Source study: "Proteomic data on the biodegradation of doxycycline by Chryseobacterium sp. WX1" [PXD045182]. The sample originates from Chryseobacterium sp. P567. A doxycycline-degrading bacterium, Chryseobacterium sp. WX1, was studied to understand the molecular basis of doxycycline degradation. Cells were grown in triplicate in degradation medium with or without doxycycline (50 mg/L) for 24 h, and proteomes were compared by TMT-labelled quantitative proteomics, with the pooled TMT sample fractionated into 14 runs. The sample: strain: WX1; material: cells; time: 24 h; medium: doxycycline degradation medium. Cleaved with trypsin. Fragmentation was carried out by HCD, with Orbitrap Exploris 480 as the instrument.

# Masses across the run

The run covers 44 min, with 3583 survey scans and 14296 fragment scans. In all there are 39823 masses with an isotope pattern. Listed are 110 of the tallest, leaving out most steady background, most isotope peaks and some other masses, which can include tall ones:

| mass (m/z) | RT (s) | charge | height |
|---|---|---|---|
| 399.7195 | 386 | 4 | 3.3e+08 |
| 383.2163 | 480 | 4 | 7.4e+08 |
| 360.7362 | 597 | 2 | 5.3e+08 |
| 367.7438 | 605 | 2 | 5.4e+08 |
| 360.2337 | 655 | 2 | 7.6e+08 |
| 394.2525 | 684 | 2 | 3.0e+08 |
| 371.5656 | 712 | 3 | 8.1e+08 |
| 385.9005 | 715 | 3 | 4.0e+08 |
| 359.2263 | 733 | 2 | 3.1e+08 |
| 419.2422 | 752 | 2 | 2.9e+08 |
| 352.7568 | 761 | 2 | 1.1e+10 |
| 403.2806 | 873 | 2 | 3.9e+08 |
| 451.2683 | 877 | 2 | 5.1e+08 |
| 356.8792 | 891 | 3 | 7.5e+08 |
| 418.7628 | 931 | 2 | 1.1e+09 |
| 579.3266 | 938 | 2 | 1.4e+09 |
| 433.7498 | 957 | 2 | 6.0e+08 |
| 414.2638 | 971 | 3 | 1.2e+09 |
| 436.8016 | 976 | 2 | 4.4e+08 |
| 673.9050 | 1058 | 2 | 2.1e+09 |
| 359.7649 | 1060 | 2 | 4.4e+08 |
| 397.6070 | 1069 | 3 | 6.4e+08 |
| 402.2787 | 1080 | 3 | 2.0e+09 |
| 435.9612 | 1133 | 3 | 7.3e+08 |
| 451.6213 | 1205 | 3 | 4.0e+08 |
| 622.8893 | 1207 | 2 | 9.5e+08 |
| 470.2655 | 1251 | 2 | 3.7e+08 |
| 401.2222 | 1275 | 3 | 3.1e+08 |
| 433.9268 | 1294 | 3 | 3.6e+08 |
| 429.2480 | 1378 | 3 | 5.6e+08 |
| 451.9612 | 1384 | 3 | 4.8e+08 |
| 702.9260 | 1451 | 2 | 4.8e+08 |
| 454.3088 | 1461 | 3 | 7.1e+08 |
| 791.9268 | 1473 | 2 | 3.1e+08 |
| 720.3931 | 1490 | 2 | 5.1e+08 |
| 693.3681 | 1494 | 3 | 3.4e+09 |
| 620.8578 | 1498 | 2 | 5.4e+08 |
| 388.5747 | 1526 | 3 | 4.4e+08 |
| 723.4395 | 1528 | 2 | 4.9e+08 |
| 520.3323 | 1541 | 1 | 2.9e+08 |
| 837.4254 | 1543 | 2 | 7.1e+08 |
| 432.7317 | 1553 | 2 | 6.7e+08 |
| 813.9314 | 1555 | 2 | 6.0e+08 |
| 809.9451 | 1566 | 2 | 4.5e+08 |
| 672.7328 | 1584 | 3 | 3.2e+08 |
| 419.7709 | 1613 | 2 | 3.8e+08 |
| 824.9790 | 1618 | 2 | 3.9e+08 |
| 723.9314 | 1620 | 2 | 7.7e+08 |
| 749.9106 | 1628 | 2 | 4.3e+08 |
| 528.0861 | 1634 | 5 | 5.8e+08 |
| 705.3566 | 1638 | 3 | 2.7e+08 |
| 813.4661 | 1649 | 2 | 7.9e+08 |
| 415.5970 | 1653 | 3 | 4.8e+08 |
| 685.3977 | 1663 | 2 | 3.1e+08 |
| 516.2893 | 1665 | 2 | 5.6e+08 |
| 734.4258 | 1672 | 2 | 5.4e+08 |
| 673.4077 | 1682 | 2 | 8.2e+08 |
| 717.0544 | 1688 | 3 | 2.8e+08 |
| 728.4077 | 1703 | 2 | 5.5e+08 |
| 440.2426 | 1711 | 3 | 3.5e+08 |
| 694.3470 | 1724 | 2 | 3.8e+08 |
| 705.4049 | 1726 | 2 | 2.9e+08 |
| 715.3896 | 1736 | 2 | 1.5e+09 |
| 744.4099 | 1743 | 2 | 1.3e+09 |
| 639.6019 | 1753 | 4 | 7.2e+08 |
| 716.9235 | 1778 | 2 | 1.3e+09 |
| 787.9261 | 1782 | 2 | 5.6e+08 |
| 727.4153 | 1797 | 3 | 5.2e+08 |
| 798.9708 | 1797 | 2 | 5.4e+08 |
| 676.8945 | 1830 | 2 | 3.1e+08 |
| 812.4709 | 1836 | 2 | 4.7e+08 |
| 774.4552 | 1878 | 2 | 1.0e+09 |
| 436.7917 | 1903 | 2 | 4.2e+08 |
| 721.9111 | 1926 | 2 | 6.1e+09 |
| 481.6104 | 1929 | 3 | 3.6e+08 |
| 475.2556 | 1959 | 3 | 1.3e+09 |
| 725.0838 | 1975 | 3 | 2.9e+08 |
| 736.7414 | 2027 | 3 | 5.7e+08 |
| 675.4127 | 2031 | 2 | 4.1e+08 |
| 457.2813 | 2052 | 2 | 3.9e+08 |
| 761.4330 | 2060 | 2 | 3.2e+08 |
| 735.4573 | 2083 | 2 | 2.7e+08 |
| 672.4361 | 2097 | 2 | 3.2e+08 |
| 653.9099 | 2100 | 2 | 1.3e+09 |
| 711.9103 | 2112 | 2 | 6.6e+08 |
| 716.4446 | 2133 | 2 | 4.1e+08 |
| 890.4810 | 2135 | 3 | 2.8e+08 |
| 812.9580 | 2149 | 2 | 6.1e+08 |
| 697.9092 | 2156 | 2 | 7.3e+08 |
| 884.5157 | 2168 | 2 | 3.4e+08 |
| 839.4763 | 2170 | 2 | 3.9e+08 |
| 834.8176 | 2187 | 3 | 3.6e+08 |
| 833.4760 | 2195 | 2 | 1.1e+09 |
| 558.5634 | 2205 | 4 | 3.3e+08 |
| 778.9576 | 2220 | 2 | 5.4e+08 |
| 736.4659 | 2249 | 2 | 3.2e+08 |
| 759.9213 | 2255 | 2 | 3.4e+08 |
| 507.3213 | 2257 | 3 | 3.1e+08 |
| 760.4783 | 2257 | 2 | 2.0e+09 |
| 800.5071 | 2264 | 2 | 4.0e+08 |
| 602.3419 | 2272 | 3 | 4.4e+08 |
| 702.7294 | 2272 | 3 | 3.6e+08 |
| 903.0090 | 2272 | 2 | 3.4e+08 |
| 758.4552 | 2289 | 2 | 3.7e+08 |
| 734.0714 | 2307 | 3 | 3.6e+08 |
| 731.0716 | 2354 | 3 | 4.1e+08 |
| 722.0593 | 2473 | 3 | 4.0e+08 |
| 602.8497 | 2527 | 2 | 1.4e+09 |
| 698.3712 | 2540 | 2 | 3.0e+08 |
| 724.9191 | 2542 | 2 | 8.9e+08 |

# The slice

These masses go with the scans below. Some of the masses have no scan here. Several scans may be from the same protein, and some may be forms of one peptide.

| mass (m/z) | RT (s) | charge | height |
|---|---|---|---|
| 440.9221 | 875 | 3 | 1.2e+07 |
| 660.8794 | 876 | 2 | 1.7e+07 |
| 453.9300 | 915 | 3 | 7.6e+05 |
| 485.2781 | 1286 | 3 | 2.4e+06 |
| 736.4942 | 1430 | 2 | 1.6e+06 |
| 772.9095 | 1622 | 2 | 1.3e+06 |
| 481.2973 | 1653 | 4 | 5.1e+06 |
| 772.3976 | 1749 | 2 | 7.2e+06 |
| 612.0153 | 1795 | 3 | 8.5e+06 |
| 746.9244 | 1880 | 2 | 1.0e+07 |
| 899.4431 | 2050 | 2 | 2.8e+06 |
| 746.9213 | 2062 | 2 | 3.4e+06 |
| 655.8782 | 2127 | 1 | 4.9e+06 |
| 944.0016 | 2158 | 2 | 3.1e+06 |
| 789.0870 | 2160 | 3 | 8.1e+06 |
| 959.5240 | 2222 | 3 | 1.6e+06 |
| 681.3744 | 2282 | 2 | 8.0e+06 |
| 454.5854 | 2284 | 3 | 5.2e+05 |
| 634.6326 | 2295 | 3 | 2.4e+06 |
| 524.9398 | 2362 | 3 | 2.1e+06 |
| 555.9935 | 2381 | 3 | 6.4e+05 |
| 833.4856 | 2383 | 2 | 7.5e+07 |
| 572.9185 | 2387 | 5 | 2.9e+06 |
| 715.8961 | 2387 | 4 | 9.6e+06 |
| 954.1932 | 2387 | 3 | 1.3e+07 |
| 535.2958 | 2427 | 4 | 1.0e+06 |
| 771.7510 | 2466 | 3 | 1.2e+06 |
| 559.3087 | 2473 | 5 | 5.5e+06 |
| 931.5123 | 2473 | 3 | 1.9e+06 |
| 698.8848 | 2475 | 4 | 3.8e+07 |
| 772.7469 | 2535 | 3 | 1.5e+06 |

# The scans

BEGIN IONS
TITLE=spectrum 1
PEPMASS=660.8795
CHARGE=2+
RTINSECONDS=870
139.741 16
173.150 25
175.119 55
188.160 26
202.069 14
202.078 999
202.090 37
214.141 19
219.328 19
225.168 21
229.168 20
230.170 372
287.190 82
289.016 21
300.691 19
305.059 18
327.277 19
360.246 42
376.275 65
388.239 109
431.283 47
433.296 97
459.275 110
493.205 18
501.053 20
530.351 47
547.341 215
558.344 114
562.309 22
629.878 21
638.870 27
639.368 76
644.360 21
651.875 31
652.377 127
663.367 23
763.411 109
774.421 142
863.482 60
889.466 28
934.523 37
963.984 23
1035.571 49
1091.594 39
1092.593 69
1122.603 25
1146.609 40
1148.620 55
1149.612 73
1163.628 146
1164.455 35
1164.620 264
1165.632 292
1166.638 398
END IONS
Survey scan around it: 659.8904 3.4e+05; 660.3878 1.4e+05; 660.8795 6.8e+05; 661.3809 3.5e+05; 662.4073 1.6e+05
Labelled peaks: 376.275 y1 +K[+229.1629], 433.296 y2 +G, 547.341 y3 +N, 763.411 y5 +TD, 287.190 b1 +[+229.1629]-G, 388.239 b2 +T, 459.275 b3 +A, 558.344 b4 +V, 774.421 b6 +TD, 644.360 y4-H2O, 360.246 a2, 431.283 a3, 530.351 a4, 651.875 precursor-H2O^2, 230.170 tag ion
Candidate: [+229.1629]-GTAVTDNGK[+229.1629]
ID confidence: high, 90%
Protein: Ribonucleoside-diphosphate reductase subunit alpha (EU348_05175, A0A411DJS0, Chryseobacterium indologenes)

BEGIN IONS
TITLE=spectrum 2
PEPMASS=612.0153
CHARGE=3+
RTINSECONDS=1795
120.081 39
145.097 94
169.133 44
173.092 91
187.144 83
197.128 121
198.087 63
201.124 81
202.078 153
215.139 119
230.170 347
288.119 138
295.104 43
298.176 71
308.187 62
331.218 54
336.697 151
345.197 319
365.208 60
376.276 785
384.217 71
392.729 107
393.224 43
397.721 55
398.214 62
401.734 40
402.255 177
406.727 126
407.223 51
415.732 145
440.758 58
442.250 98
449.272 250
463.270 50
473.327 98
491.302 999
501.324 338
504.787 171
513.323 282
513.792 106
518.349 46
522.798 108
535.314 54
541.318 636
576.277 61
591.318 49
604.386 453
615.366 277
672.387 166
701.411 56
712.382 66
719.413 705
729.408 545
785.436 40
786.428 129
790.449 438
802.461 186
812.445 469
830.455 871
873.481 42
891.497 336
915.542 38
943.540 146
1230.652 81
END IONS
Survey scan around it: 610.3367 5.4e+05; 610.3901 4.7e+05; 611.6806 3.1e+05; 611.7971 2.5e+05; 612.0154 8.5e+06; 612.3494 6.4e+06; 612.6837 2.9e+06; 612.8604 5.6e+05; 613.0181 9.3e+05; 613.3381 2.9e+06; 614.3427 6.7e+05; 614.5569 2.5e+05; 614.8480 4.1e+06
Labelled peaks: 376.276 y1 +K[+229.1629], 491.302 y2 +D, 604.386 y3 +I, 719.413 y4 +D, 790.449 y5 +A, 891.497 y6 +T, 331.218 b1 +[+229.1629]-T, 402.255 b2 +A, 501.324 b3 +V, 615.366 b4 +N, 672.387 b5 +G, 729.408 b6 +G, 830.455 b7 +T, 943.540 b8 +L, 1230.652 b11 +TAD, 873.481 y6-H2O, 712.382 b6-NH3, 812.445 b7-H2O, 473.327 a3, 701.411 a6, 802.461 a7, 915.542 a8, 145.097 internal TA-CO, 173.092 internal TA, 187.144 internal TL-CO, 197.128 internal TL-H2O, 215.139 internal TL, 288.119 internal TAD, 230.170 tag ion
Candidate: [+229.1629]-TAVNGGTLTADIDK[+229.1629]
ID confidence: very high, 99%
Protein: Dipeptidyl-peptidase (EU348_11795, A0A411DN70, Chryseobacterium indologenes)

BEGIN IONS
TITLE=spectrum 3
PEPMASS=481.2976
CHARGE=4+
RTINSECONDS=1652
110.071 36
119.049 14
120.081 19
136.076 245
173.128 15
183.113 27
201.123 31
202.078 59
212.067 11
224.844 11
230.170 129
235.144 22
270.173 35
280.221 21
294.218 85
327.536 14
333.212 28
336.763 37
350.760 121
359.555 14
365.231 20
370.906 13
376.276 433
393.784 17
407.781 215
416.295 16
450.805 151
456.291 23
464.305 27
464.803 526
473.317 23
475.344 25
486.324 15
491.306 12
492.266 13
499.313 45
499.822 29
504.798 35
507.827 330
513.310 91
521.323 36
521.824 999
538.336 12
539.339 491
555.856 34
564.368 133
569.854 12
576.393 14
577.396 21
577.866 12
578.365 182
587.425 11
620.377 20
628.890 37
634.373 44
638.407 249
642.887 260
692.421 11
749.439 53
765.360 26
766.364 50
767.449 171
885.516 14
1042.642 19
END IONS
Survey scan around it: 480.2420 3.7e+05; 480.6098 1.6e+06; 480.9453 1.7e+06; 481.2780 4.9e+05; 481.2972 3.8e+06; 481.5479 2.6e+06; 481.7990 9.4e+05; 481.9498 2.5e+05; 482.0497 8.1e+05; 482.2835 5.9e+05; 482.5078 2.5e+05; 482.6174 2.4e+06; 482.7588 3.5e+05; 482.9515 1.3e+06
Labelled peaks: 376.276 y1 +K[+229.1629], 539.339 y2 +Y, 270.173 y2^2, 638.407 y3 +V, 767.449 y4 +E, 587.425 b1 +[+229.1629]-K[+229.1629], 294.218 b1^2, 350.760 b2^2 +I, 407.781 b3^2 +N, 464.803 b4^2 +N, 1042.642 b5 +N, 521.824 b5^2, 578.365 b6^2 +I, 642.887 b7^2 +E, 692.421 b8^2 +V, 749.439 y4-H2O, 456.291 b4-NH3^2, 513.310 b5-NH3^2, 569.854 b6-NH3^2, 634.373 b7-NH3^2, 136.076 imm(Y), 230.170 tag ion
Candidate: [+229.1629]-K[+229.1629]INNNIEVYK[+229.1629]
ID confidence: very high, 99%
Protein: a variant or close relative of Dipeptidyl-peptidase (EU348_11795, A0A411DN70, Chryseobacterium indologenes)

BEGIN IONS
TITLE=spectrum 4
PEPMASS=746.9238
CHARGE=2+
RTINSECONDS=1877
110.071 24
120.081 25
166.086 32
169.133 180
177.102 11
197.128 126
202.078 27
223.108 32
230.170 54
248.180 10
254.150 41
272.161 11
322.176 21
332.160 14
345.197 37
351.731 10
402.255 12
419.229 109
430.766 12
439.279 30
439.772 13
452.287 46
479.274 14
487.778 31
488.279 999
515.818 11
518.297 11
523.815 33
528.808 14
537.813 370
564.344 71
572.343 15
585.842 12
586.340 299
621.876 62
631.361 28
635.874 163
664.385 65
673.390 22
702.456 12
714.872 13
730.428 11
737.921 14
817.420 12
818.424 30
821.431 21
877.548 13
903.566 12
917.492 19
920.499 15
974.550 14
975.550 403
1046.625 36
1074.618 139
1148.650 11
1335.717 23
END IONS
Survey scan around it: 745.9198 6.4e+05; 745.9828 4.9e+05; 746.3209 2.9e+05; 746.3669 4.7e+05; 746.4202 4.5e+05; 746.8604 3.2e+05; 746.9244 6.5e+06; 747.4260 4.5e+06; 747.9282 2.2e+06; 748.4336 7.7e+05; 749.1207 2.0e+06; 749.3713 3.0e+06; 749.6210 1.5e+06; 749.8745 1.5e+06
Labelled peaks: 166.086 y1 +F, 223.108 y2 +G, 322.176 y3 +V, 419.229 y4 +P, 518.297 y5 +V, 1148.650 y9, 345.197 b1 +[+229.1629]-D, 702.456 b2 +K[+229.1629], 975.550 b5 +TGD, 488.279 b5^2, 1074.618 b6 +V, 537.813 b6^2, 586.340 b7^2 +P, 635.874 b8^2 +V, 664.385 b9^2 +G, 479.274 b5-H2O^2, 528.808 b6-H2O^2, 1046.625 a6, 737.921 precursor-H2O^2, 169.133 internal VP-CO, 197.128 internal VP, 254.150 internal PVG, 631.361 internal K[+229.1629]TGD, 120.081 imm(F), 230.170 tag ion
Candidate: [+229.1629]-DK[+229.1629]TGDVPVGF
ID confidence: very high, 99%
Protein: Dipeptidyl-peptidase (EU348_11795, A0A411DN70, Chryseobacterium indologenes)

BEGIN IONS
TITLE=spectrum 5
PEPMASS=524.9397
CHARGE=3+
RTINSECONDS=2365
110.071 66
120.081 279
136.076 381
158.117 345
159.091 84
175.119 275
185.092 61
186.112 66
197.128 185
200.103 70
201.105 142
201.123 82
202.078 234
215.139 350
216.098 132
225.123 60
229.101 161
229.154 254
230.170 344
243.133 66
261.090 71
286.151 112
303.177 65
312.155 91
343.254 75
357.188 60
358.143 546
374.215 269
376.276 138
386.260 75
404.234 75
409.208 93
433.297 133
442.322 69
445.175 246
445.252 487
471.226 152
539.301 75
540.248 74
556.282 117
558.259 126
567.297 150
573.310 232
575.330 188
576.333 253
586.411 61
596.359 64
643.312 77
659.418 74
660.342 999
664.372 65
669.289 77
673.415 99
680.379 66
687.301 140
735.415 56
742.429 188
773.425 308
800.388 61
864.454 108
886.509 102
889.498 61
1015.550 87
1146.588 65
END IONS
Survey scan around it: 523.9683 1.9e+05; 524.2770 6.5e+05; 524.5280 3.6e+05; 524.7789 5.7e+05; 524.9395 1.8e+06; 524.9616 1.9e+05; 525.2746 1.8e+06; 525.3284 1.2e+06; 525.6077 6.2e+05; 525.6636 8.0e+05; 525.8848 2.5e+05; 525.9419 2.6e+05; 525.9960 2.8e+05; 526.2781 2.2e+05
Labelled peaks: 175.119 y1 +R, 303.177 y2 +Q, 374.215 y3 +A, 445.252 y4 +A, 573.310 y5 +Q, 660.342 y6 +S, 773.425 y7 +I, 886.509 y8 +I, 1015.550 y9 +E, 1146.588 y10 +M, 243.133 b2 +EI, 558.259 b5 +SPM, 687.301 b6 +E, 800.388 b7 +I, 286.151 y2-NH3, 357.188 y3-NH3, 556.282 y5-NH3, 643.312 y6-NH3, 225.123 b2-H2O, 312.155 b3-H2O, 409.208 b4-H2O, 540.248 b5-H2O, 669.289 b6-H2O, 215.139 a2, 185.092 internal SP, 200.103 internal QA, 201.105 internal PM-CO, 201.123 internal IS, 216.098 internal SQ, 229.101 internal PM, 261.090 internal ME, 358.143 internal PME, 445.175 internal SPME, 471.226 internal PMEI
Candidate: EISPMEIISQAAQR
ID confidence: very high, 99%
Protein: Ribonucleoside-diphosphate reductase subunit alpha (EU348_05175, A0A411DJS0, Chryseobacterium indologenes)

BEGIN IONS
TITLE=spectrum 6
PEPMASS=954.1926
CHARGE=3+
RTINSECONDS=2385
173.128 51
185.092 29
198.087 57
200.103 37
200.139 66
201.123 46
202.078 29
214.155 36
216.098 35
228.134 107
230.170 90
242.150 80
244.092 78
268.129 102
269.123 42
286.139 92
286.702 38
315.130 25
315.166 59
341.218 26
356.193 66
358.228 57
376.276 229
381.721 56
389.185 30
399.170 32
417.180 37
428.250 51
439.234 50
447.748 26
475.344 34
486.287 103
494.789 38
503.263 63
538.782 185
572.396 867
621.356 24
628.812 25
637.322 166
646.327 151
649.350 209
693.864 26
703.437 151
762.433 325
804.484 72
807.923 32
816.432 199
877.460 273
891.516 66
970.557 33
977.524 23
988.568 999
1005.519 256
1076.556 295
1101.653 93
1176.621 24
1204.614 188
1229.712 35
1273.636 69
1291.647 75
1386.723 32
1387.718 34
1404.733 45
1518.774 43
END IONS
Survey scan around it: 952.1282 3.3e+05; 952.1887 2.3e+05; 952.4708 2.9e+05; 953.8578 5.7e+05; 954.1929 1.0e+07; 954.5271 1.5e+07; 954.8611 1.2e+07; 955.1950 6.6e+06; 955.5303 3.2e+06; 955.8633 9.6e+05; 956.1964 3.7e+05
Labelled peaks: 376.276 y1 +K[+229.1629], 475.344 y2 +V, 572.396 y3 +P, 286.702 y3^2, 703.437 y4 +M, 804.484 y5 +T, 891.516 y6 +S, 988.568 y7 +P, 494.789 y7^2, 1101.653 y8 +I, 1229.712 y9 +Q, 358.228 b1 +[+229.1629]-Q, 486.287 b2 +Q, 649.350 b3 +Y, 762.433 b4 +I, 877.460 b5 +D, 1005.519 b6 +Q, 1076.556 b7 +A, 1204.614 b8 +Q, 1291.647 b9 +S, 1404.733 b10 +L, 1518.774 b11 +N, 970.557 y7-H2O, 1273.636 b9-H2O, 1386.723 b10-H2O, 621.356 a3, 977.524 a6, 1176.621 a8, 173.128 internal SL-CO, 185.092 internal PS, 198.087 internal QS-H2O, 200.103 internal QA, 200.139 internal LN-CO, 201.123 internal SL, 214.155 internal LQ-CO, 216.098 internal QS, 228.134 internal LN, 242.150 internal LQ, 244.092 internal DQ, 268.129 internal PST-H2O, 286.139 internal PST, 315.130 internal DQA, 315.166 internal SLN, 341.218 internal LNL, 356.193 internal NLQ, 417.180 internal PSTM, 428.250 internal SLNL, 230.170 tag ion, 1387.718 b10-H2O 13C
Candidate: [+229.1629]-QQYIDQAQSLNLQIPSTMPVK[+229.1629]
ID confidence: very high, 99%
Protein: Ribonucleoside-diphosphate reductase subunit alpha (EU348_05175, A0A411DJS0, Chryseobacterium indologenes)

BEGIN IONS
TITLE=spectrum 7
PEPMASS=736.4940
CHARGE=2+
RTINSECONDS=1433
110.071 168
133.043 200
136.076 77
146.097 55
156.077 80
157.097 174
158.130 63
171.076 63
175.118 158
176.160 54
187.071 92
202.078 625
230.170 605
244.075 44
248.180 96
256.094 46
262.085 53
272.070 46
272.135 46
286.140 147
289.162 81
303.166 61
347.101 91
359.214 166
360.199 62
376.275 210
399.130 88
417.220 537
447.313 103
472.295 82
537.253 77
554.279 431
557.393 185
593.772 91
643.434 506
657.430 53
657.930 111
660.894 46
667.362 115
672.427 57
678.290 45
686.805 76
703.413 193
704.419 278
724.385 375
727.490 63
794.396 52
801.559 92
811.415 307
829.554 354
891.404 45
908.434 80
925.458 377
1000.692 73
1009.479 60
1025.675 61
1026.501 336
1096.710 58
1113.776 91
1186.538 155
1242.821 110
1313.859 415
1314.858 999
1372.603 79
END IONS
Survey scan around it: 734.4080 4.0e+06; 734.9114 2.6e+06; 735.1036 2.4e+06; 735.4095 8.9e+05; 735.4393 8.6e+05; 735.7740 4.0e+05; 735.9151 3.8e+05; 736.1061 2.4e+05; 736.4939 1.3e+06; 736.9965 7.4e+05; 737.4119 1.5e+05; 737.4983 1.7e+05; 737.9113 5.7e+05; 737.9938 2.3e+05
Labelled peaks: 376.275 y1 +K[+229.1629], 447.313 y2 +A, 643.434 y4 +PV, 1000.692 y5 +K[+229.1629], 1113.776 y6 +L, 557.393 y6^2, 359.214 b1 +[+229.1629]-E, 472.295 b2 +L, 829.554 b3 +K[+229.1629], 1025.675 b5 +PV, 1096.710 b6 +A, 801.559 a3, 727.490 precursor-H2O^2, 230.170 tag ion
Candidate: [+229.1629]-ELK[+229.1629]PVAK[+229.1629]
ID confidence: very low, 35%
Protein: Copper chaperone CopZ (SAMN05421785_11260, A0A1N7QIL9, Chryseobacterium gambrini), if the peptide is right

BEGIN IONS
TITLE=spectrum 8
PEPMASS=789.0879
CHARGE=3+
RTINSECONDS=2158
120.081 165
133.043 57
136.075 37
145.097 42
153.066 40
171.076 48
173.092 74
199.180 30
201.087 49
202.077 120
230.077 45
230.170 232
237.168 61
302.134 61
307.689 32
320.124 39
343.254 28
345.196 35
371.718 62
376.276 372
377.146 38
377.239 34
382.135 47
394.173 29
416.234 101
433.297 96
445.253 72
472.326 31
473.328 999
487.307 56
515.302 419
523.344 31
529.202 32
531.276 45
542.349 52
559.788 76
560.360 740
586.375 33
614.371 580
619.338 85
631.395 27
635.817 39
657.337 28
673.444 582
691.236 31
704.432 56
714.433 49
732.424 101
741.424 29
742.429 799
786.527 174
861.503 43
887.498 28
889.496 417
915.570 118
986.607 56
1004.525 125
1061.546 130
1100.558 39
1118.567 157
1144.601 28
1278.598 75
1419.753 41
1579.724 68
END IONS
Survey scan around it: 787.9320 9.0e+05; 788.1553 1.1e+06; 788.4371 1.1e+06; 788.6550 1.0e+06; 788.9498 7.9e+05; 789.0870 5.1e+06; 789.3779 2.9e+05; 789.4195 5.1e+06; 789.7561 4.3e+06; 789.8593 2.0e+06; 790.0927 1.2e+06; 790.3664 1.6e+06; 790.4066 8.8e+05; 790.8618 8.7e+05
Labelled peaks: 376.276 y1 +K[+229.1629], 473.328 y2 +P, 237.168 y2^2, 560.360 y3 +S, 673.444 y4 +I, 786.527 y5 +I, 915.570 y6 +E, 986.607 y7 +A, 345.196 b1 +[+229.1629]-D, 416.234 b2 +A, 515.302 b3 +V, 614.371 b4 +V, 742.429 b5 +Q, 889.496 b6 +F, 1004.525 b7 +N[+0.9840], 1061.546 b8 +G, 1118.567 b9 +G, 1278.598 b10 +C[+57.0215], 1579.724 b13 +TAE, 542.349 y3-H2O, 1100.558 b9-H2O, 487.307 a3, 586.375 a4, 714.433 a5, 861.503 a6, 145.097 internal TA-CO, 173.092 internal TA, 201.087 internal AE, 230.077 internal N[+0.9840]GG, 302.134 internal TAE, 320.124 internal FN[+0.9840]G, 377.146 internal FN[+0.9840]GG, 120.081 imm(F), 133.043 imm(C(cam)), 230.170 tag ion
Candidate: [+229.1629]-DAVVQFN[+0.9840]GGC[+57.0215]TAEIISPK[+229.1629]
ID confidence: very high, 99%
Protein: Dipeptidyl-peptidase (EU348_11795, A0A411DN70, Chryseobacterium indologenes)

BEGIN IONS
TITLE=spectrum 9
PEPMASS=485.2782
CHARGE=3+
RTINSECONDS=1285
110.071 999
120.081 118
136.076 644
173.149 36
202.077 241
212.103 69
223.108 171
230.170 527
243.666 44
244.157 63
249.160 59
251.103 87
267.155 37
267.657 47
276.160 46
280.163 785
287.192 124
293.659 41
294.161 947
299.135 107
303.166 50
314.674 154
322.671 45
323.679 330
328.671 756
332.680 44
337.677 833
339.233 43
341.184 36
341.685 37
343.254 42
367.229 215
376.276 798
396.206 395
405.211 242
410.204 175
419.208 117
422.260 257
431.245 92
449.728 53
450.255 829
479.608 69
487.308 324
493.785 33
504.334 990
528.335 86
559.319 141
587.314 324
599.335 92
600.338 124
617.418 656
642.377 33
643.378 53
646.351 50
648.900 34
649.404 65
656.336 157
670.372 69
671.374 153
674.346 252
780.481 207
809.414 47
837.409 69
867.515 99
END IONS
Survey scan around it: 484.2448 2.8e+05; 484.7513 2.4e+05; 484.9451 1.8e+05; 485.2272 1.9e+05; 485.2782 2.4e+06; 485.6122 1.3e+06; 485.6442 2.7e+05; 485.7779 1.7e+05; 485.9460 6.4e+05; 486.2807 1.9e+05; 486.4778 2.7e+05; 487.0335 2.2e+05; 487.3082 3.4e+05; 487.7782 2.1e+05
Labelled peaks: 376.276 y1 +K[+229.1629], 504.334 y2 +Q, 617.418 y3 +L, 780.481 y4 +Y, 867.515 y5 +S, 287.192 b1 +[+229.1629]-G, 450.255 b2 +Y, 587.314 b3 +H, 294.161 b3^2, 674.346 b4 +S, 337.677 b4^2, 837.409 b5 +Y, 419.208 b5^2, 487.308 y2-NH3, 244.157 y2-NH3^2, 493.785 y6-H2O^2, 656.336 b4-H2O, 328.671 b4-H2O^2, 410.204 b5-H2O^2, 422.260 a2, 559.319 a3, 646.351 a4, 809.414 a5, 223.108 internal SY-CO, 251.103 internal SY, 405.211 internal YLQ, 110.071 imm(H), 136.076 imm(Y), 230.170 tag ion
Candidate: [+229.1629]-GYHSYLQK[+229.1629]
ID confidence: very high, 99%
Protein: Ribonucleoside-diphosphate reductase subunit alpha (EU348_05175, A0A411DJS0, Chryseobacterium indologenes)

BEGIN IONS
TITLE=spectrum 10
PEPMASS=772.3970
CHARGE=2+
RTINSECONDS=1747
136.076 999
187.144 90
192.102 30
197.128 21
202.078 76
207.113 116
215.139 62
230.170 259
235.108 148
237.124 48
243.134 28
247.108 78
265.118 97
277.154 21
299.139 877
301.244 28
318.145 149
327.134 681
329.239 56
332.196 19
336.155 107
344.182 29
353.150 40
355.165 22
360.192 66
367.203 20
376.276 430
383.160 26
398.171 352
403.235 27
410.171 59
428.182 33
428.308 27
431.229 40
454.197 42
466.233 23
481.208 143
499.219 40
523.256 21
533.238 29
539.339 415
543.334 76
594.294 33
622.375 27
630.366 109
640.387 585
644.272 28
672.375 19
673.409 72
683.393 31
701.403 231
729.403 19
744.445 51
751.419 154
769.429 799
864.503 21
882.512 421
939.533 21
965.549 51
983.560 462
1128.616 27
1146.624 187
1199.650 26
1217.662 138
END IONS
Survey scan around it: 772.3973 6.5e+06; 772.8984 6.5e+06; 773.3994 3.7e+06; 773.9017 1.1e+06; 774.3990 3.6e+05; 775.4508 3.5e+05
Labelled peaks: 376.276 y1 +K[+229.1629], 539.339 y2 +Y, 640.387 y3 +T, 769.429 y4 +E, 882.512 y5 +I, 983.560 y6 +T, 1146.624 y7 +Y, 1217.662 y8 +A, 327.134 b2 +YY, 398.171 b3 +A, 622.375 y3-H2O, 751.419 y4-H2O, 864.503 y5-H2O, 965.549 y6-H2O, 1128.616 y7-H2O, 1199.650 y8-H2O, 644.272 b5-H2O, 299.139 a2, 187.144 internal TI-CO, 197.128 internal TI-H2O, 207.113 internal YA-CO, 215.139 internal TI, 235.108 internal YA, 237.124 internal YT-CO, 243.134 internal IE, 247.108 internal YT-H2O, 265.118 internal YT, 318.145 internal AYT-H2O, 336.155 internal AYT, 344.182 internal TIE, 499.219 internal YAYT, 136.076 imm(Y), 230.170 tag ion
Candidate: YYAYTIETYK[+229.1629]
ID confidence: very high, 99%
Protein: Dipeptidyl-peptidase (EU348_11795, A0A411DN70, Chryseobacterium indologenes)

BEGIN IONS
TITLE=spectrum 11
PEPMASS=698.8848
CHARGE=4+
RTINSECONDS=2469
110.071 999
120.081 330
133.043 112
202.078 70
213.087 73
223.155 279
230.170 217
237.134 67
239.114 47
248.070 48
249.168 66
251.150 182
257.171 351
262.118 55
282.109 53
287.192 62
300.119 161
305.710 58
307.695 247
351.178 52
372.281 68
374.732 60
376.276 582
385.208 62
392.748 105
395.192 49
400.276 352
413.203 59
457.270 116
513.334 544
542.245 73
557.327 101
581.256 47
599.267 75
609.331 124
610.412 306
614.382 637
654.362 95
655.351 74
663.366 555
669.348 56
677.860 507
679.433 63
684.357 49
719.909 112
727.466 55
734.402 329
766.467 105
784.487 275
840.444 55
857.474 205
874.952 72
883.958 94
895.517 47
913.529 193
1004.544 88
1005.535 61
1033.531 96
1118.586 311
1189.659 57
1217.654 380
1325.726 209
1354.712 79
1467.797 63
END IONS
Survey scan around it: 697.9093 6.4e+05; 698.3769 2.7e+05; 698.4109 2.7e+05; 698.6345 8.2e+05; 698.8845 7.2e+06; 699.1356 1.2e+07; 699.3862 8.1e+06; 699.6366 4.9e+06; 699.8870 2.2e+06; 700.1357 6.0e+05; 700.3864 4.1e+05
Labelled peaks: 376.276 y1 +K[+229.1629], 513.334 y2 +H, 257.171 y2^2, 614.382 y3 +T, 307.695 y3^2, 727.466 y4 +I, 784.487 y5 +G, 392.748 y5^2, 913.529 y6 +E, 457.270 y6^2, 557.327 y8^2 +SI, 1325.726 y10 +PD, 663.366 y10^2, 719.909 y11^2 +I, 287.192 b1 +[+229.1629]-G, 400.276 b2 +L, 610.412 b4 +PI, 857.474 b6 +SC[+57.0215], 1004.544 b7 +F, 1118.586 b8 +N, 1217.654 b9 +V, 1354.712 b10 +H, 677.860 b10^2, 1467.797 b11 +I, 734.402 b11^2, 840.444 b13^2 +PD, 883.958 b14^2 +S, 1033.531 b17^2 +IEG, 895.517 y6-H2O, 654.362 y10-H2O^2, 679.433 b5-H2O, 669.348 b10-NH3^2, 874.952 b14-H2O^2, 372.281 a2, 1189.659 a9, 213.087 internal PD, 223.155 internal HI-CO, 237.134 internal VH, 239.114 internal TH, 248.070 internal SC[+57.0215], 251.150 internal HI, 262.118 internal FN, 282.109 internal PDS-H2O, 300.119 internal PDS, 351.178 internal NVH, 413.203 internal IPDS, 542.245 internal PDSIE, 599.267 internal PDSIEG, 110.071 imm(H), 120.081 imm(F), 133.043 imm(C(cam)), 230.170 tag ion
Candidate: [+229.1629]-GLPISC[+57.0215]FNVHIPDSIEGITHK[+229.1629]
ID confidence: very high, 99%
Protein: Ribonucleoside-diphosphate reductase subunit alpha (EU348_05175, A0A411DJS0, Chryseobacterium indologenes)

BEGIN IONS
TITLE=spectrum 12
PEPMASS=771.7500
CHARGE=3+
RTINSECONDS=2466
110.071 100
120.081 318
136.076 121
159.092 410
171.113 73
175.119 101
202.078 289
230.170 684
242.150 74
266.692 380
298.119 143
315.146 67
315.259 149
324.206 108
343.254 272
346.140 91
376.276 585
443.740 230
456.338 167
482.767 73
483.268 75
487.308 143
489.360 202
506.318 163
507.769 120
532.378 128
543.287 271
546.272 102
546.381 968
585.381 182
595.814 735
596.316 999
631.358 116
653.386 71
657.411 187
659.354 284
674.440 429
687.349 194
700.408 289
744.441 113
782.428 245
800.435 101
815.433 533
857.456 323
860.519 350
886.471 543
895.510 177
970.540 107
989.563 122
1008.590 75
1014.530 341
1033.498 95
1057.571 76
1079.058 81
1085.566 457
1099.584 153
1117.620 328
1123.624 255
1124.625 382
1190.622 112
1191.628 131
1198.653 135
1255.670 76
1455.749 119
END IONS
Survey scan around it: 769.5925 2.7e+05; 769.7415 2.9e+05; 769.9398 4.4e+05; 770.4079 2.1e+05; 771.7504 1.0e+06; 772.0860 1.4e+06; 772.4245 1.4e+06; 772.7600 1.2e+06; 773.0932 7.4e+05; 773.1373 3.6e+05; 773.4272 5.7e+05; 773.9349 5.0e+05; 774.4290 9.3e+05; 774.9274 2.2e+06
Labelled peaks: 175.119 y1 +R, 532.378 y2 +K[+229.1629], 266.692 y2^2, 324.206 y3^2 +D, 482.767 y6^2 +TTD, 1190.622 y8 +PE, 595.814 y8^2, 343.254 b1 +[+229.1629]-L, 506.318 b2 +Y, 653.386 b3 +F, 782.428 b4 +E, 895.510 b5 +L, 1008.590 b6 +I, 1123.624 b7 +D, 315.259 a1, 120.081 imm(F), 136.076 imm(Y), 230.170 tag ion, 483.268 y6^2 13C, 596.316 y8^2 13C, 1191.628 y8 13C
Candidate: [+229.1629]-LYFELIDPETTDDK[+229.1629]R
ID confidence: very high, 99%
Protein: Deoxyuridine 5'-triphosphate nucleotidohydrolase (AOB46_18835, A0A0N0IUG8, Chryseobacterium indologenes)

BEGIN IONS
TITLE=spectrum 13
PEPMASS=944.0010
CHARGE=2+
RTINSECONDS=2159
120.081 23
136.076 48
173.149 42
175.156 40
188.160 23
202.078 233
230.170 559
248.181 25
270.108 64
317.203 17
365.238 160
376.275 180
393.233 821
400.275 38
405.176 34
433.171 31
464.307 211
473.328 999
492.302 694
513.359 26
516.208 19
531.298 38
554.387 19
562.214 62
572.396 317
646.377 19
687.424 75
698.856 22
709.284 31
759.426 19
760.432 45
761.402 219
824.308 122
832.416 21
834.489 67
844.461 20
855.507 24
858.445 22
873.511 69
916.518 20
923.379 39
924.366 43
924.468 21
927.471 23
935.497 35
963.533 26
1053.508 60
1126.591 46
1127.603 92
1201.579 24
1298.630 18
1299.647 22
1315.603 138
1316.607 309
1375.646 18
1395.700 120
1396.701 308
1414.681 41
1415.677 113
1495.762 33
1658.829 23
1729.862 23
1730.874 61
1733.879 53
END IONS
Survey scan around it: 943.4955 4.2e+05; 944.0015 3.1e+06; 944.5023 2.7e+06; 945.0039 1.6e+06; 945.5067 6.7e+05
Labelled peaks: 376.275 y1 +K[+229.1629], 473.328 y2 +P, 572.396 y3 +V, 687.424 y4 +D, 834.489 y5 +F, 963.533 y6 +E, 1126.591 y7 +Y, 1395.700 y10 +PGD, 393.233 b1 +[+229.1629]-Y, 492.302 b2 +V, 646.377 b4 +PG, 761.402 b5 +D, 924.468 b6 +Y, 1053.508 b7 +E, 1315.603 b9 +FD, 1414.681 b10 +V, 554.387 y3-H2O, 365.238 a1, 464.307 a2, 270.108 internal PGD, 433.171 internal PGDY, 562.214 internal PGDYE, 709.284 internal PGDYEF, 120.081 imm(F), 136.076 imm(Y), 230.170 tag ion
Candidate: [+229.1629]-YVPGDYEFDVPK[+229.1629]
ID confidence: very high, 99%
Protein: Dipeptidyl-peptidase (EU348_11795, A0A411DN70, Chryseobacterium indologenes)

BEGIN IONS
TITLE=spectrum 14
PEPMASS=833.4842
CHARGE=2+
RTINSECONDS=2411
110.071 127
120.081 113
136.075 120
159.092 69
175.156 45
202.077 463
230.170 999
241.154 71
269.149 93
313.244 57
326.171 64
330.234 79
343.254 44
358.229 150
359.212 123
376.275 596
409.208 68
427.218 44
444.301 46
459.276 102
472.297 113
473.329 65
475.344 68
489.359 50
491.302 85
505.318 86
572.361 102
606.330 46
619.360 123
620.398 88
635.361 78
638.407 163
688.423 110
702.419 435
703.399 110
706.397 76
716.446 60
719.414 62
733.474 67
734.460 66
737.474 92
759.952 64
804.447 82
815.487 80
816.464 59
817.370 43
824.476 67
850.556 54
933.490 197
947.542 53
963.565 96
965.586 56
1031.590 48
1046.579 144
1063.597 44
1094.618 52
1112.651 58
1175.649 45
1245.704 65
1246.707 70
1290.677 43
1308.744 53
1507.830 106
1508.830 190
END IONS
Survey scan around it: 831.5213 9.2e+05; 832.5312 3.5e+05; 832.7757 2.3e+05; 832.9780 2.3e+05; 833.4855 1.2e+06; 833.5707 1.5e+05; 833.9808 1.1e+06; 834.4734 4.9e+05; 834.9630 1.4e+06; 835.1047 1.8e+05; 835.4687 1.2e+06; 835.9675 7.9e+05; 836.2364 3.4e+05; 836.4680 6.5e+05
Labelled peaks: 376.275 y1 +K[+229.1629], 491.302 y2 +D, 606.330 y3 +D, 719.414 y4 +I, 1031.590 y7 +AQL, 359.212 b1 +[+229.1629]-E, 472.297 b2 +I, 635.361 b3 +Y, 706.397 b4 +A, 947.542 b6 +QL, 1175.649 b8 +ID, 1290.677 b9 +D, 444.301 a2, 824.476 precursor-H2O^2, 136.075 imm(Y), 230.170 tag ion
Candidate: [+229.1629]-EIYAQLIDDK[+229.1629]
ID confidence: high, 90%
Protein: Large ribosomal subunit protein uL18 (rplR, A0AAD1DW15, Chryseobacterium indologenes)

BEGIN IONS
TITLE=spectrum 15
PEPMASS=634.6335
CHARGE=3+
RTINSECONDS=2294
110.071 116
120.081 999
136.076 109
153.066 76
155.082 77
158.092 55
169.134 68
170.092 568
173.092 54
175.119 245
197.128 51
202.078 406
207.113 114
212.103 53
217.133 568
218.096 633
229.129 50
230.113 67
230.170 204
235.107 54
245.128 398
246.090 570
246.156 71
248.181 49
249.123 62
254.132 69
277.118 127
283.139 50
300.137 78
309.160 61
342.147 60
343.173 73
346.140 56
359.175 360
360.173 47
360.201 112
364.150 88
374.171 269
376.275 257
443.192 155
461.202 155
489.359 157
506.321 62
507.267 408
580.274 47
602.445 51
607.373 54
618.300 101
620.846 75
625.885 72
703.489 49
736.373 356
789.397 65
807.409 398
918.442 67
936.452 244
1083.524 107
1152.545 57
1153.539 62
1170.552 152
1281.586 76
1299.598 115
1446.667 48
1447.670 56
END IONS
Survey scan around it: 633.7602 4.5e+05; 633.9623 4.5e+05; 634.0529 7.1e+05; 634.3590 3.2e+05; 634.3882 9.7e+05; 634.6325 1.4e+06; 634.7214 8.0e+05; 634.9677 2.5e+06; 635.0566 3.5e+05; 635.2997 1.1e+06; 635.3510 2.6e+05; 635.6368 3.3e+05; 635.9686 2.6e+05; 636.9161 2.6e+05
Labelled peaks: 175.119 y1 +R, 246.156 y2 +A, 360.201 y3 +N, 507.267 y4 +F, 736.373 y6 +TQ, 807.409 y7 +A, 936.452 y8 +E, 1083.524 y9 +F, 1170.552 y10 +S, 1299.598 y11 +E, 1446.667 y12 +F, 246.090 b2 +NM, 359.175 b3 +I, 158.092 y1-NH3, 229.129 y2-NH3, 343.173 y3-NH3, 618.300 y5-NH3, 360.173 y6-NH3^2, 789.397 y7-H2O, 918.442 y8-H2O, 1152.545 y10-H2O, 1281.586 y11-H2O, 342.147 b3-NH3, 218.096 a2, 155.082 internal AT-H2O, 173.092 internal AT, 207.113 internal SF-CO, 212.103 internal TQ-H2O, 217.133 internal PF-CO, 230.113 internal TQ, 235.107 internal SF, 245.128 internal PF, 249.123 internal FE-CO, 277.118 internal FE, 346.140 internal FES-H2O, 364.150 internal FES, 374.171 internal PFE, 461.202 internal PFES, 120.081 imm(F), 1153.539 y10-H2O 13C, 1447.670 y12 13C
Candidate: NMIPFESFEATQFNAR
ID confidence: very high, 99%
Protein: Ribonucleoside-diphosphate reductase subunit alpha (EU348_05175, A0A411DJS0, Chryseobacterium indologenes)

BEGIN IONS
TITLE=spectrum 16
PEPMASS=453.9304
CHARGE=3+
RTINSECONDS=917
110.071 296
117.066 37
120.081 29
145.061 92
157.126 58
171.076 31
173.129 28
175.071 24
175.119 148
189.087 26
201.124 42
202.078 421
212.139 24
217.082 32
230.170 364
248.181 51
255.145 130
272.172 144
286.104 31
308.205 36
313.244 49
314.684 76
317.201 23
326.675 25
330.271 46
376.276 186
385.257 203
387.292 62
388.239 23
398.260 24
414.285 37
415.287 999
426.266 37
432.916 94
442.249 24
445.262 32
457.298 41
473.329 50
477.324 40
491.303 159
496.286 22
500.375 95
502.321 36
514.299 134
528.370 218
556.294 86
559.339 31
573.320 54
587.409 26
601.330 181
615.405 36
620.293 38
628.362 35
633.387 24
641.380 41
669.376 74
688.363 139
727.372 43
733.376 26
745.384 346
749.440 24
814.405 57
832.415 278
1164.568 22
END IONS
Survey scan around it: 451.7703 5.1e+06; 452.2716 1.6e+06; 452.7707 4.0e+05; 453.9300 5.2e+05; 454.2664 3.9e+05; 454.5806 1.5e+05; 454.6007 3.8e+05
Labelled peaks: 175.119 y1 +R, 272.172 y2 +P, 385.257 y3 +L, 514.299 y4 +E, 601.330 y5 +S, 688.363 y6 +S, 745.384 y7 +G, 832.415 y8 +S, 415.287 b2 +GK[+229.1629], 528.370 b3 +I, 615.405 b4 +S, 308.205 b4^2, 255.145 y2-NH3, 496.286 y4-H2O, 727.372 y7-H2O, 814.405 y8-H2O, 398.260 b2-NH3, 387.292 a2, 500.375 a3, 587.409 a4, 117.066 internal SG-CO, 145.061 internal SG, 173.129 internal IS-CO, 175.071 internal SS, 189.087 internal SE-CO, 201.124 internal IS, 217.082 internal SE, 230.170 tag ion
Candidate: GK[+229.1629]ISGSSELPR
ID confidence: very high, 99%
Protein: Large ribosomal subunit protein uL18 (rplR, A0AAD1DW15, Chryseobacterium indologenes)

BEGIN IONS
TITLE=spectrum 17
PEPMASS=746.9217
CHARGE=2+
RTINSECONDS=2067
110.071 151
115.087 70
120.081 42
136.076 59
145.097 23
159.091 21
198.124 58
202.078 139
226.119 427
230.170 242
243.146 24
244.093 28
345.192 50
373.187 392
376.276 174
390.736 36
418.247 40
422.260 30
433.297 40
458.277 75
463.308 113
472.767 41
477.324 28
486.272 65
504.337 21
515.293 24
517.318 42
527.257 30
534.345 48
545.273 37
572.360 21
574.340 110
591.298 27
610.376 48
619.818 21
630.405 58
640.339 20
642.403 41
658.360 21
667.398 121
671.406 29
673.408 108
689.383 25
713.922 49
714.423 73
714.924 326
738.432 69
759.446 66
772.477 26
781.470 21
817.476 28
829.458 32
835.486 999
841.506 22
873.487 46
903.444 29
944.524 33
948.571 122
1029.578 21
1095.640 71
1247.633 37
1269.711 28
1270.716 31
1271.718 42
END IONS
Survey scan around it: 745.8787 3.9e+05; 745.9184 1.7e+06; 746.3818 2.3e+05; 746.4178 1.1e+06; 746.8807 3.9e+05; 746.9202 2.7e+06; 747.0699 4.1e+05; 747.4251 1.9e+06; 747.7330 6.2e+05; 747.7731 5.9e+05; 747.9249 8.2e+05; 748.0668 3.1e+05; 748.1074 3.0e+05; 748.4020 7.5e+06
Labelled peaks: 376.276 y1 +K[+229.1629], 463.308 y2 +S, 610.376 y3 +F, 667.398 y4 +G, 738.432 y5 +A, 835.486 y6 +P, 418.247 y6^2, 948.571 y7 +L, 1095.640 y8 +F, 545.273 b5, 658.360 b6 +L, 817.476 y6-H2O, 527.257 b5-H2O, 640.339 b6-H2O, 145.097 a2, 226.119 internal PAG, 373.187 internal PQF, 486.272 internal PQFL, 120.081 imm(F), 230.170 tag ion
Candidate: TAPQFLPAGFSK[+229.1629]
ID confidence: very high, 99%
Protein: Dipeptidyl-peptidase (EU348_11795, A0A411DN70, Chryseobacterium indologenes)

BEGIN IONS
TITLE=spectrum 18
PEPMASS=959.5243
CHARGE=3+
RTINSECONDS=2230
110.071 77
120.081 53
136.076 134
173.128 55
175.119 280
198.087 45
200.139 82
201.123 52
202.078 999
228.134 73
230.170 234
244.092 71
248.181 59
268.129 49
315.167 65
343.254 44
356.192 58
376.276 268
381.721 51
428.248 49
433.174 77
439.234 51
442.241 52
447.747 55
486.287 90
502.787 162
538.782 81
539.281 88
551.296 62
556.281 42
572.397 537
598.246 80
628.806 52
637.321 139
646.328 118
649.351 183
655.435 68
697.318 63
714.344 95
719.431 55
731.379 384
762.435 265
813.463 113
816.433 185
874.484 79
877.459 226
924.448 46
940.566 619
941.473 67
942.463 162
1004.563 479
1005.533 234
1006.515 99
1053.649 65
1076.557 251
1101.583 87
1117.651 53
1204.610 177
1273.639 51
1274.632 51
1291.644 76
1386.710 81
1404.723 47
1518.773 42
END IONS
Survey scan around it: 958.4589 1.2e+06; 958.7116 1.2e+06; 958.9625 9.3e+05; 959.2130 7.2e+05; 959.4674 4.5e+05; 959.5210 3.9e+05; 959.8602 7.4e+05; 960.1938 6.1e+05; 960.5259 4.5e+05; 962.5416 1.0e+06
Compared with scan 6, the neutral mass is about 16.00 Da heavier. The peaks in common include that scan's b5, b7, b8, b9, b10, b11, y1 and y3. Shifted by that mass, divided by the ion's charge: that scan's y4 to 719.431, y7 to 1004.563, y7^2 to 502.787, y8 to 1117.651.
Labelled peaks: 376.276 y1 +K[+229.1629], 572.397 y3 +PV, 719.431 y4 +M[+15.9949], 1004.563 y7 +PST, 502.787 y7^2, 1117.651 y8 +I, 486.287 b2 +[+229.1629]-QQ, 649.351 b3 +Y, 762.435 b4 +I, 877.459 b5 +D, 1076.557 b7 +QA, 1204.610 b8 +Q, 1291.644 b9 +S, 1404.723 b10 +L, 1518.773 b11 +N, 655.435 y4-CH4SO, 940.566 y7-CH4SO, 1053.649 y8-CH4SO, 1273.639 b9-H2O, 1274.632 b9-NH3, 1386.710 b10-H2O, 315.167 internal SLN, 356.192 internal NLQ, 428.248 internal SLNL, 433.174 internal PSTM[+15.9949], 136.076 imm(Y), 230.170 tag ion
Candidate: [+229.1629]-QQYIDQAQSLNLQIPSTM[+15.9949]PVK[+229.1629]
ID confidence: very high, 99%
Protein: Ribonucleoside-diphosphate reductase subunit alpha (EU348_05175, A0A411DJS0, Chryseobacterium indologenes)

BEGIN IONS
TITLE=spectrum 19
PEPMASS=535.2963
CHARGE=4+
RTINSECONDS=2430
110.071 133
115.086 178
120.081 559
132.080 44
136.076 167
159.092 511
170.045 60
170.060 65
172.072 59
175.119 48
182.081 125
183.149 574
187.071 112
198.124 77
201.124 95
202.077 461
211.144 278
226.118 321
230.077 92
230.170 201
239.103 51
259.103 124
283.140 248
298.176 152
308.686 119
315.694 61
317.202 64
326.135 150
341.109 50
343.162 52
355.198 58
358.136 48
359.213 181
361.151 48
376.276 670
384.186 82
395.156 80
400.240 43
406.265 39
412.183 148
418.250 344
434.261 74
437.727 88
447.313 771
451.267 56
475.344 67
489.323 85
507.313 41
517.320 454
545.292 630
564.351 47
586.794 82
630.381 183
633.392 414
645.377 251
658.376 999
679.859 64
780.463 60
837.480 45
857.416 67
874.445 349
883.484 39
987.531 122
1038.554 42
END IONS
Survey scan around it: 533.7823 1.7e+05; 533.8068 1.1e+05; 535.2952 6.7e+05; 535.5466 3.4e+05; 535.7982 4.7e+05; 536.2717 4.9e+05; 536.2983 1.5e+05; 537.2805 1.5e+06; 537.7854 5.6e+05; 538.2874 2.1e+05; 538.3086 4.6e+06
Labelled peaks: 376.276 y1 +K[+229.1629], 447.313 y2 +A, 633.392 y3 +W, 780.463 y4 +F, 837.480 y5 +G, 1038.554 y7 +SN, 317.202 b1 +[+229.1629]-S, 418.250 b2 +T, 517.320 b3 +V, 645.377 b4 +Q, 874.445 b6 +ND, 987.531 b7 +L, 308.686 y3-NH3^2, 400.240 b2-H2O, 857.416 b6-NH3, 489.323 a3, 172.072 internal NG, 201.124 internal TV, 230.077 internal ND, 259.103 internal SNG, 343.162 internal NDL, 358.136 internal QND, 120.081 imm(F), 159.092 imm(W), 230.170 tag ion
Candidate: [+229.1629]-STVQNDLLSNGFWAK[+229.1629]
ID confidence: very high, 99%
Protein: Dipeptidyl-peptidase (EU348_11795, A0A411DN70, Chryseobacterium indologenes)

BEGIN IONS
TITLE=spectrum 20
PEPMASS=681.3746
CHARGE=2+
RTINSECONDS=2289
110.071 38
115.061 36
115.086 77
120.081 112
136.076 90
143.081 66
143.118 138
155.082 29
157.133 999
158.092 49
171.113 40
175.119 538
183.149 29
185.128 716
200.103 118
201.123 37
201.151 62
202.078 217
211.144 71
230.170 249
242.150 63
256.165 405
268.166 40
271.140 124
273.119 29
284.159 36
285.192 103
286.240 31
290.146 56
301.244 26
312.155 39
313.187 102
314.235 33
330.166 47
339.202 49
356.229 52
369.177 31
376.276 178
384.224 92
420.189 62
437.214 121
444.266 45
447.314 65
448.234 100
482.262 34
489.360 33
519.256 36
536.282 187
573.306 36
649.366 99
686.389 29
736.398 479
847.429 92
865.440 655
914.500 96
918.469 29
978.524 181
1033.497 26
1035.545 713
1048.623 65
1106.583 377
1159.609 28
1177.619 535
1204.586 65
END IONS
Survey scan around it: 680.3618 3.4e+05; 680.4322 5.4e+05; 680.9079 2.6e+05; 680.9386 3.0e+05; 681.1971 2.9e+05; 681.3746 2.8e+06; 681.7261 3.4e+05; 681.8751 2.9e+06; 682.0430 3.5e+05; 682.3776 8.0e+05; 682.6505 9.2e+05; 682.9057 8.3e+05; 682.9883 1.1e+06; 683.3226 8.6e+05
Labelled peaks: 175.119 y1 +R, 290.146 y2 +D, 437.214 y3 +F, 536.282 y4 +V, 649.366 y5 +I, 736.398 y6 +S, 865.440 y7 +E, 978.524 y8 +I, 1035.545 y9 +G, 1106.583 y10 +A, 1177.619 y11 +A, 185.128 b2 +AI, 256.165 b3 +A, 384.224 b5 +AG, 158.092 y1-NH3, 273.119 y2-NH3, 420.189 y3-NH3, 519.256 y4-NH3, 847.429 y7-H2O, 1159.609 y11-H2O, 157.133 a2, 356.229 a5, 115.086 internal AA-CO, 143.081 internal AA, 143.118 internal GI-CO, 171.113 internal GI, 200.103 internal AAG, 201.123 internal SI, 242.150 internal AGI, 312.155 internal IES-H2O, 313.187 internal IAAG, 330.166 internal IES, 120.081 imm(F)
Candidate: AIAAGIESIVFDR
ID confidence: very high, 99%
Protein: Large ribosomal subunit protein uL18 (rplR, A0AAD1DW15, Chryseobacterium indologenes)

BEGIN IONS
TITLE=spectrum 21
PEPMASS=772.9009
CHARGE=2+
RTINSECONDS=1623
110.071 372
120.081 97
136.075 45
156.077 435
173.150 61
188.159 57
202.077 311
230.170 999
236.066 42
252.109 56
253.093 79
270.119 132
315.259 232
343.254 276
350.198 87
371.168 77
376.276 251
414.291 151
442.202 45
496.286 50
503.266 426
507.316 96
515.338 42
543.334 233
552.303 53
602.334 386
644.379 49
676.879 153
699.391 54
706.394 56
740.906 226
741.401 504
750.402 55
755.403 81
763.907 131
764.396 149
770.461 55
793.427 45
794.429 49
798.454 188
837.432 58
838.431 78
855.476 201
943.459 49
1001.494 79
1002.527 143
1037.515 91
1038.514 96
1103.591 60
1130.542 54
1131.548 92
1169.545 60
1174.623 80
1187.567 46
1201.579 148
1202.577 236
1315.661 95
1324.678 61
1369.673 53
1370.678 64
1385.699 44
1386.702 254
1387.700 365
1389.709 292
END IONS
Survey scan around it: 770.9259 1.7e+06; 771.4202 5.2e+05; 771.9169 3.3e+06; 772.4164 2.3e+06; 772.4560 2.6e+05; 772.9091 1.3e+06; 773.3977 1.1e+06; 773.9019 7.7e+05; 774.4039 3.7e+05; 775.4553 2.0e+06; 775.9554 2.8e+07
Labelled peaks: 156.077 y1 +H, 270.119 y2 +N, 371.168 y3 +T, 442.202 y4 +A, 943.459 y9, 503.266 b3 +[+229.1629]-TGD, 602.334 b4 +V, 699.391 b5 +P, 798.454 b6 +V, 855.476 b7 +G, 1103.591 b9 +FT, 1174.623 b10 +A, 1389.709 b12 +TN, 252.109 y2-H2O, 253.093 y2-NH3, 770.461 a6, 110.071 imm(H), 120.081 imm(F), 230.170 tag ion
Candidate: [+229.1629]-TGDVPVGFTATNH
ID confidence: very high, 99%
Protein: Dipeptidyl-peptidase (EU348_11795, A0A411DN70, Chryseobacterium indologenes)

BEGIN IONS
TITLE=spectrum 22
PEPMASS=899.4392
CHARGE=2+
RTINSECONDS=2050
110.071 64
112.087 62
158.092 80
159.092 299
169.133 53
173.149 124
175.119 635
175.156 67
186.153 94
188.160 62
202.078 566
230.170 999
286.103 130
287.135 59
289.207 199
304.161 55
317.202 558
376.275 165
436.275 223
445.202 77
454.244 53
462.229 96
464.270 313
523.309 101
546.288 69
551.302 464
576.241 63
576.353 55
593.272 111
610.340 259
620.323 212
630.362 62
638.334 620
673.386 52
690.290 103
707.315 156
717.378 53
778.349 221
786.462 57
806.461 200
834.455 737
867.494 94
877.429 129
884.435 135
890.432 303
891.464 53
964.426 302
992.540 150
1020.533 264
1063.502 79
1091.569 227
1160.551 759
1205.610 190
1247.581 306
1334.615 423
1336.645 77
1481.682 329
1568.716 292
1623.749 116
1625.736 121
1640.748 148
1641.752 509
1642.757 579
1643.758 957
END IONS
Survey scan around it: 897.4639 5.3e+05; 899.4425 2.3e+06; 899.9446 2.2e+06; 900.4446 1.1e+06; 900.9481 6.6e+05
Labelled peaks: 175.119 y1 +R, 304.161 y2 +E, 462.229 y4 +GT, 593.272 y5 +M, 707.315 y6 +N, 778.349 y7 +A, 964.426 y8 +W, 1063.502 y9 +V, 1160.551 y10 +P, 1247.581 y11 +S, 1334.615 y12 +S, 1481.682 y13 +F, 317.202 b1 +[+229.1629]-S, 464.270 b2 +F, 551.302 b3 +S, 638.334 b4 +S, 834.455 b6 +PV, 1020.533 b7 +W, 1091.569 b8 +A, 1205.610 b9 +N, 1336.645 b10 +M, 158.092 y1-NH3, 287.135 y2-NH3, 445.202 y4-NH3, 576.241 y5-NH3, 690.290 y6-NH3, 620.323 b4-H2O, 717.378 b5-H2O, 289.207 a1, 436.275 a2, 523.309 a3, 610.340 a4, 806.461 a6, 992.540 a7, 890.432 precursor-H2O^2, 454.244 internal PVWA, 112.087 imm(R-NH3), 159.092 imm(W), 230.170 tag ion
Candidate: [+229.1629]-SFSSPVWANMGTER
ID confidence: very high, 99%
Protein: Ribonucleoside-diphosphate reductase subunit alpha (EU348_05175, A0A411DJS0, Chryseobacterium indologenes)

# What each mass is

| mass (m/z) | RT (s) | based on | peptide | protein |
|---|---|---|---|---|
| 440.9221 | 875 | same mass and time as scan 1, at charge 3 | [+229.1629]-GTAVTDNGK[+229.1629] | Ribonucleoside-diphosphate reductase subunit alpha (A0A411DJS0) |
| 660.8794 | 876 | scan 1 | [+229.1629]-GTAVTDNGK[+229.1629] | Ribonucleoside-diphosphate reductase subunit alpha (A0A411DJS0) |
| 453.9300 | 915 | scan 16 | GK[+229.1629]ISGSSELPR | rplR |
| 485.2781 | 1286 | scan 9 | [+229.1629]-GYHSYLQK[+229.1629] | Ribonucleoside-diphosphate reductase subunit alpha (A0A411DJS0) |
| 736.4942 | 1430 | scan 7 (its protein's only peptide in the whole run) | [+229.1629]-ELK[+229.1629]PVAK[+229.1629] (only a guess) | Copper chaperone CopZ (A0A1N7QIL9), if the peptide is right (rests on one peptide) |
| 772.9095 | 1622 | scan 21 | [+229.1629]-TGDVPVGFTATNH | Dipeptidyl-peptidase (A0A411DN70) |
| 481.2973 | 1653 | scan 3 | [+229.1629]-K[+229.1629]INNNIEVYK[+229.1629] | a variant or close relative of Dipeptidyl-peptidase (A0A411DN70) |
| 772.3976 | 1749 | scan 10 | YYAYTIETYK[+229.1629] | Dipeptidyl-peptidase (A0A411DN70) |
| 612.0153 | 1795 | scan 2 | [+229.1629]-TAVNGGTLTADIDK[+229.1629] | Dipeptidyl-peptidase (A0A411DN70) |
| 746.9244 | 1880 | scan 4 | [+229.1629]-DK[+229.1629]TGDVPVGF | Dipeptidyl-peptidase (A0A411DN70) |
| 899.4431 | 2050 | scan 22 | [+229.1629]-SFSSPVWANMGTER | Ribonucleoside-diphosphate reductase subunit alpha (A0A411DJS0) |
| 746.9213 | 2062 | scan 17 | TAPQFLPAGFSK[+229.1629] | Dipeptidyl-peptidase (A0A411DN70) |
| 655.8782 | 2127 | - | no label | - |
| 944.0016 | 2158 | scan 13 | [+229.1629]-YVPGDYEFDVPK[+229.1629] | Dipeptidyl-peptidase (A0A411DN70) |
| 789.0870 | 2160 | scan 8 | [+229.1629]-DAVVQFN[+0.9840]GGC[+57.0215]TAEIISPK[+229.1629] | Dipeptidyl-peptidase (A0A411DN70) |
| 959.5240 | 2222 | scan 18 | [+229.1629]-QQYIDQAQSLNLQIPSTM[+15.9949]PVK[+229.1629] | Ribonucleoside-diphosphate reductase subunit alpha (A0A411DJS0) |
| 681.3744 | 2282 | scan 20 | AIAAGIESIVFDR | rplR |
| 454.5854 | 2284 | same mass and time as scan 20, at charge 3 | AIAAGIESIVFDR | rplR |
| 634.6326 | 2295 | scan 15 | NMIPFESFEATQFNAR | Ribonucleoside-diphosphate reductase subunit alpha (A0A411DJS0) |
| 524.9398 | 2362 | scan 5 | EISPMEIISQAAQR | Ribonucleoside-diphosphate reductase subunit alpha (A0A411DJS0) |
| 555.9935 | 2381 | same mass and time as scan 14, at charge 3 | [+229.1629]-EIYAQLIDDK[+229.1629] | rplR |
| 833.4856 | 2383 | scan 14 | [+229.1629]-EIYAQLIDDK[+229.1629] | rplR |
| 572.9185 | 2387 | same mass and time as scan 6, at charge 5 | [+229.1629]-QQYIDQAQSLNLQIPSTMPVK[+229.1629] | Ribonucleoside-diphosphate reductase subunit alpha (A0A411DJS0) |
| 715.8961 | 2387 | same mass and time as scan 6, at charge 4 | [+229.1629]-QQYIDQAQSLNLQIPSTMPVK[+229.1629] | Ribonucleoside-diphosphate reductase subunit alpha (A0A411DJS0) |
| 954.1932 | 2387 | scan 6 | [+229.1629]-QQYIDQAQSLNLQIPSTMPVK[+229.1629] | Ribonucleoside-diphosphate reductase subunit alpha (A0A411DJS0) |
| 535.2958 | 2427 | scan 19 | [+229.1629]-STVQNDLLSNGFWAK[+229.1629] | Dipeptidyl-peptidase (A0A411DN70) |
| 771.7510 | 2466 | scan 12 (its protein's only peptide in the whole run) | [+229.1629]-LYFELIDPETTDDK[+229.1629]R | Deoxyuridine 5'-triphosphate nucleotidohydrolase (A0A0N0IUG8) (rests on one peptide) |
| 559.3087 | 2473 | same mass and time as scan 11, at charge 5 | [+229.1629]-GLPISC[+57.0215]FNVHIPDSIEGITHK[+229.1629] | Ribonucleoside-diphosphate reductase subunit alpha (A0A411DJS0) |
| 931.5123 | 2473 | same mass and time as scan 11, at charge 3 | [+229.1629]-GLPISC[+57.0215]FNVHIPDSIEGITHK[+229.1629] | Ribonucleoside-diphosphate reductase subunit alpha (A0A411DJS0) |
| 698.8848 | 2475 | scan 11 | [+229.1629]-GLPISC[+57.0215]FNVHIPDSIEGITHK[+229.1629] | Ribonucleoside-diphosphate reductase subunit alpha (A0A411DJS0) |
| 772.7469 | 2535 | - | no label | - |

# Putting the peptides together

- Scans 1, 5, 6, 9, 11, 15, 18 and 22: 7 peptides of Ribonucleoside-diphosphate reductase subunit alpha (EU348_05175, A0A411DJS0, Chryseobacterium indologenes). These scans cover residues 64-98, 123-131, 330-353 and 477-511 of its 552 residues.
- Scans 2, 3, 4, 8, 10, 13, 17, 19 and 21: 9 peptides of Dipeptidyl-peptidase (EU348_11795, A0A411DN70, Chryseobacterium indologenes) or of its close relatives.
- Scans 14, 16 and 20: 3 peptides of Large ribosomal subunit protein uL18 (rplR, A0AAD1DW15, Chryseobacterium indologenes). These scans cover residues 18-28, 37-46 and 82-94 of its 117 residues.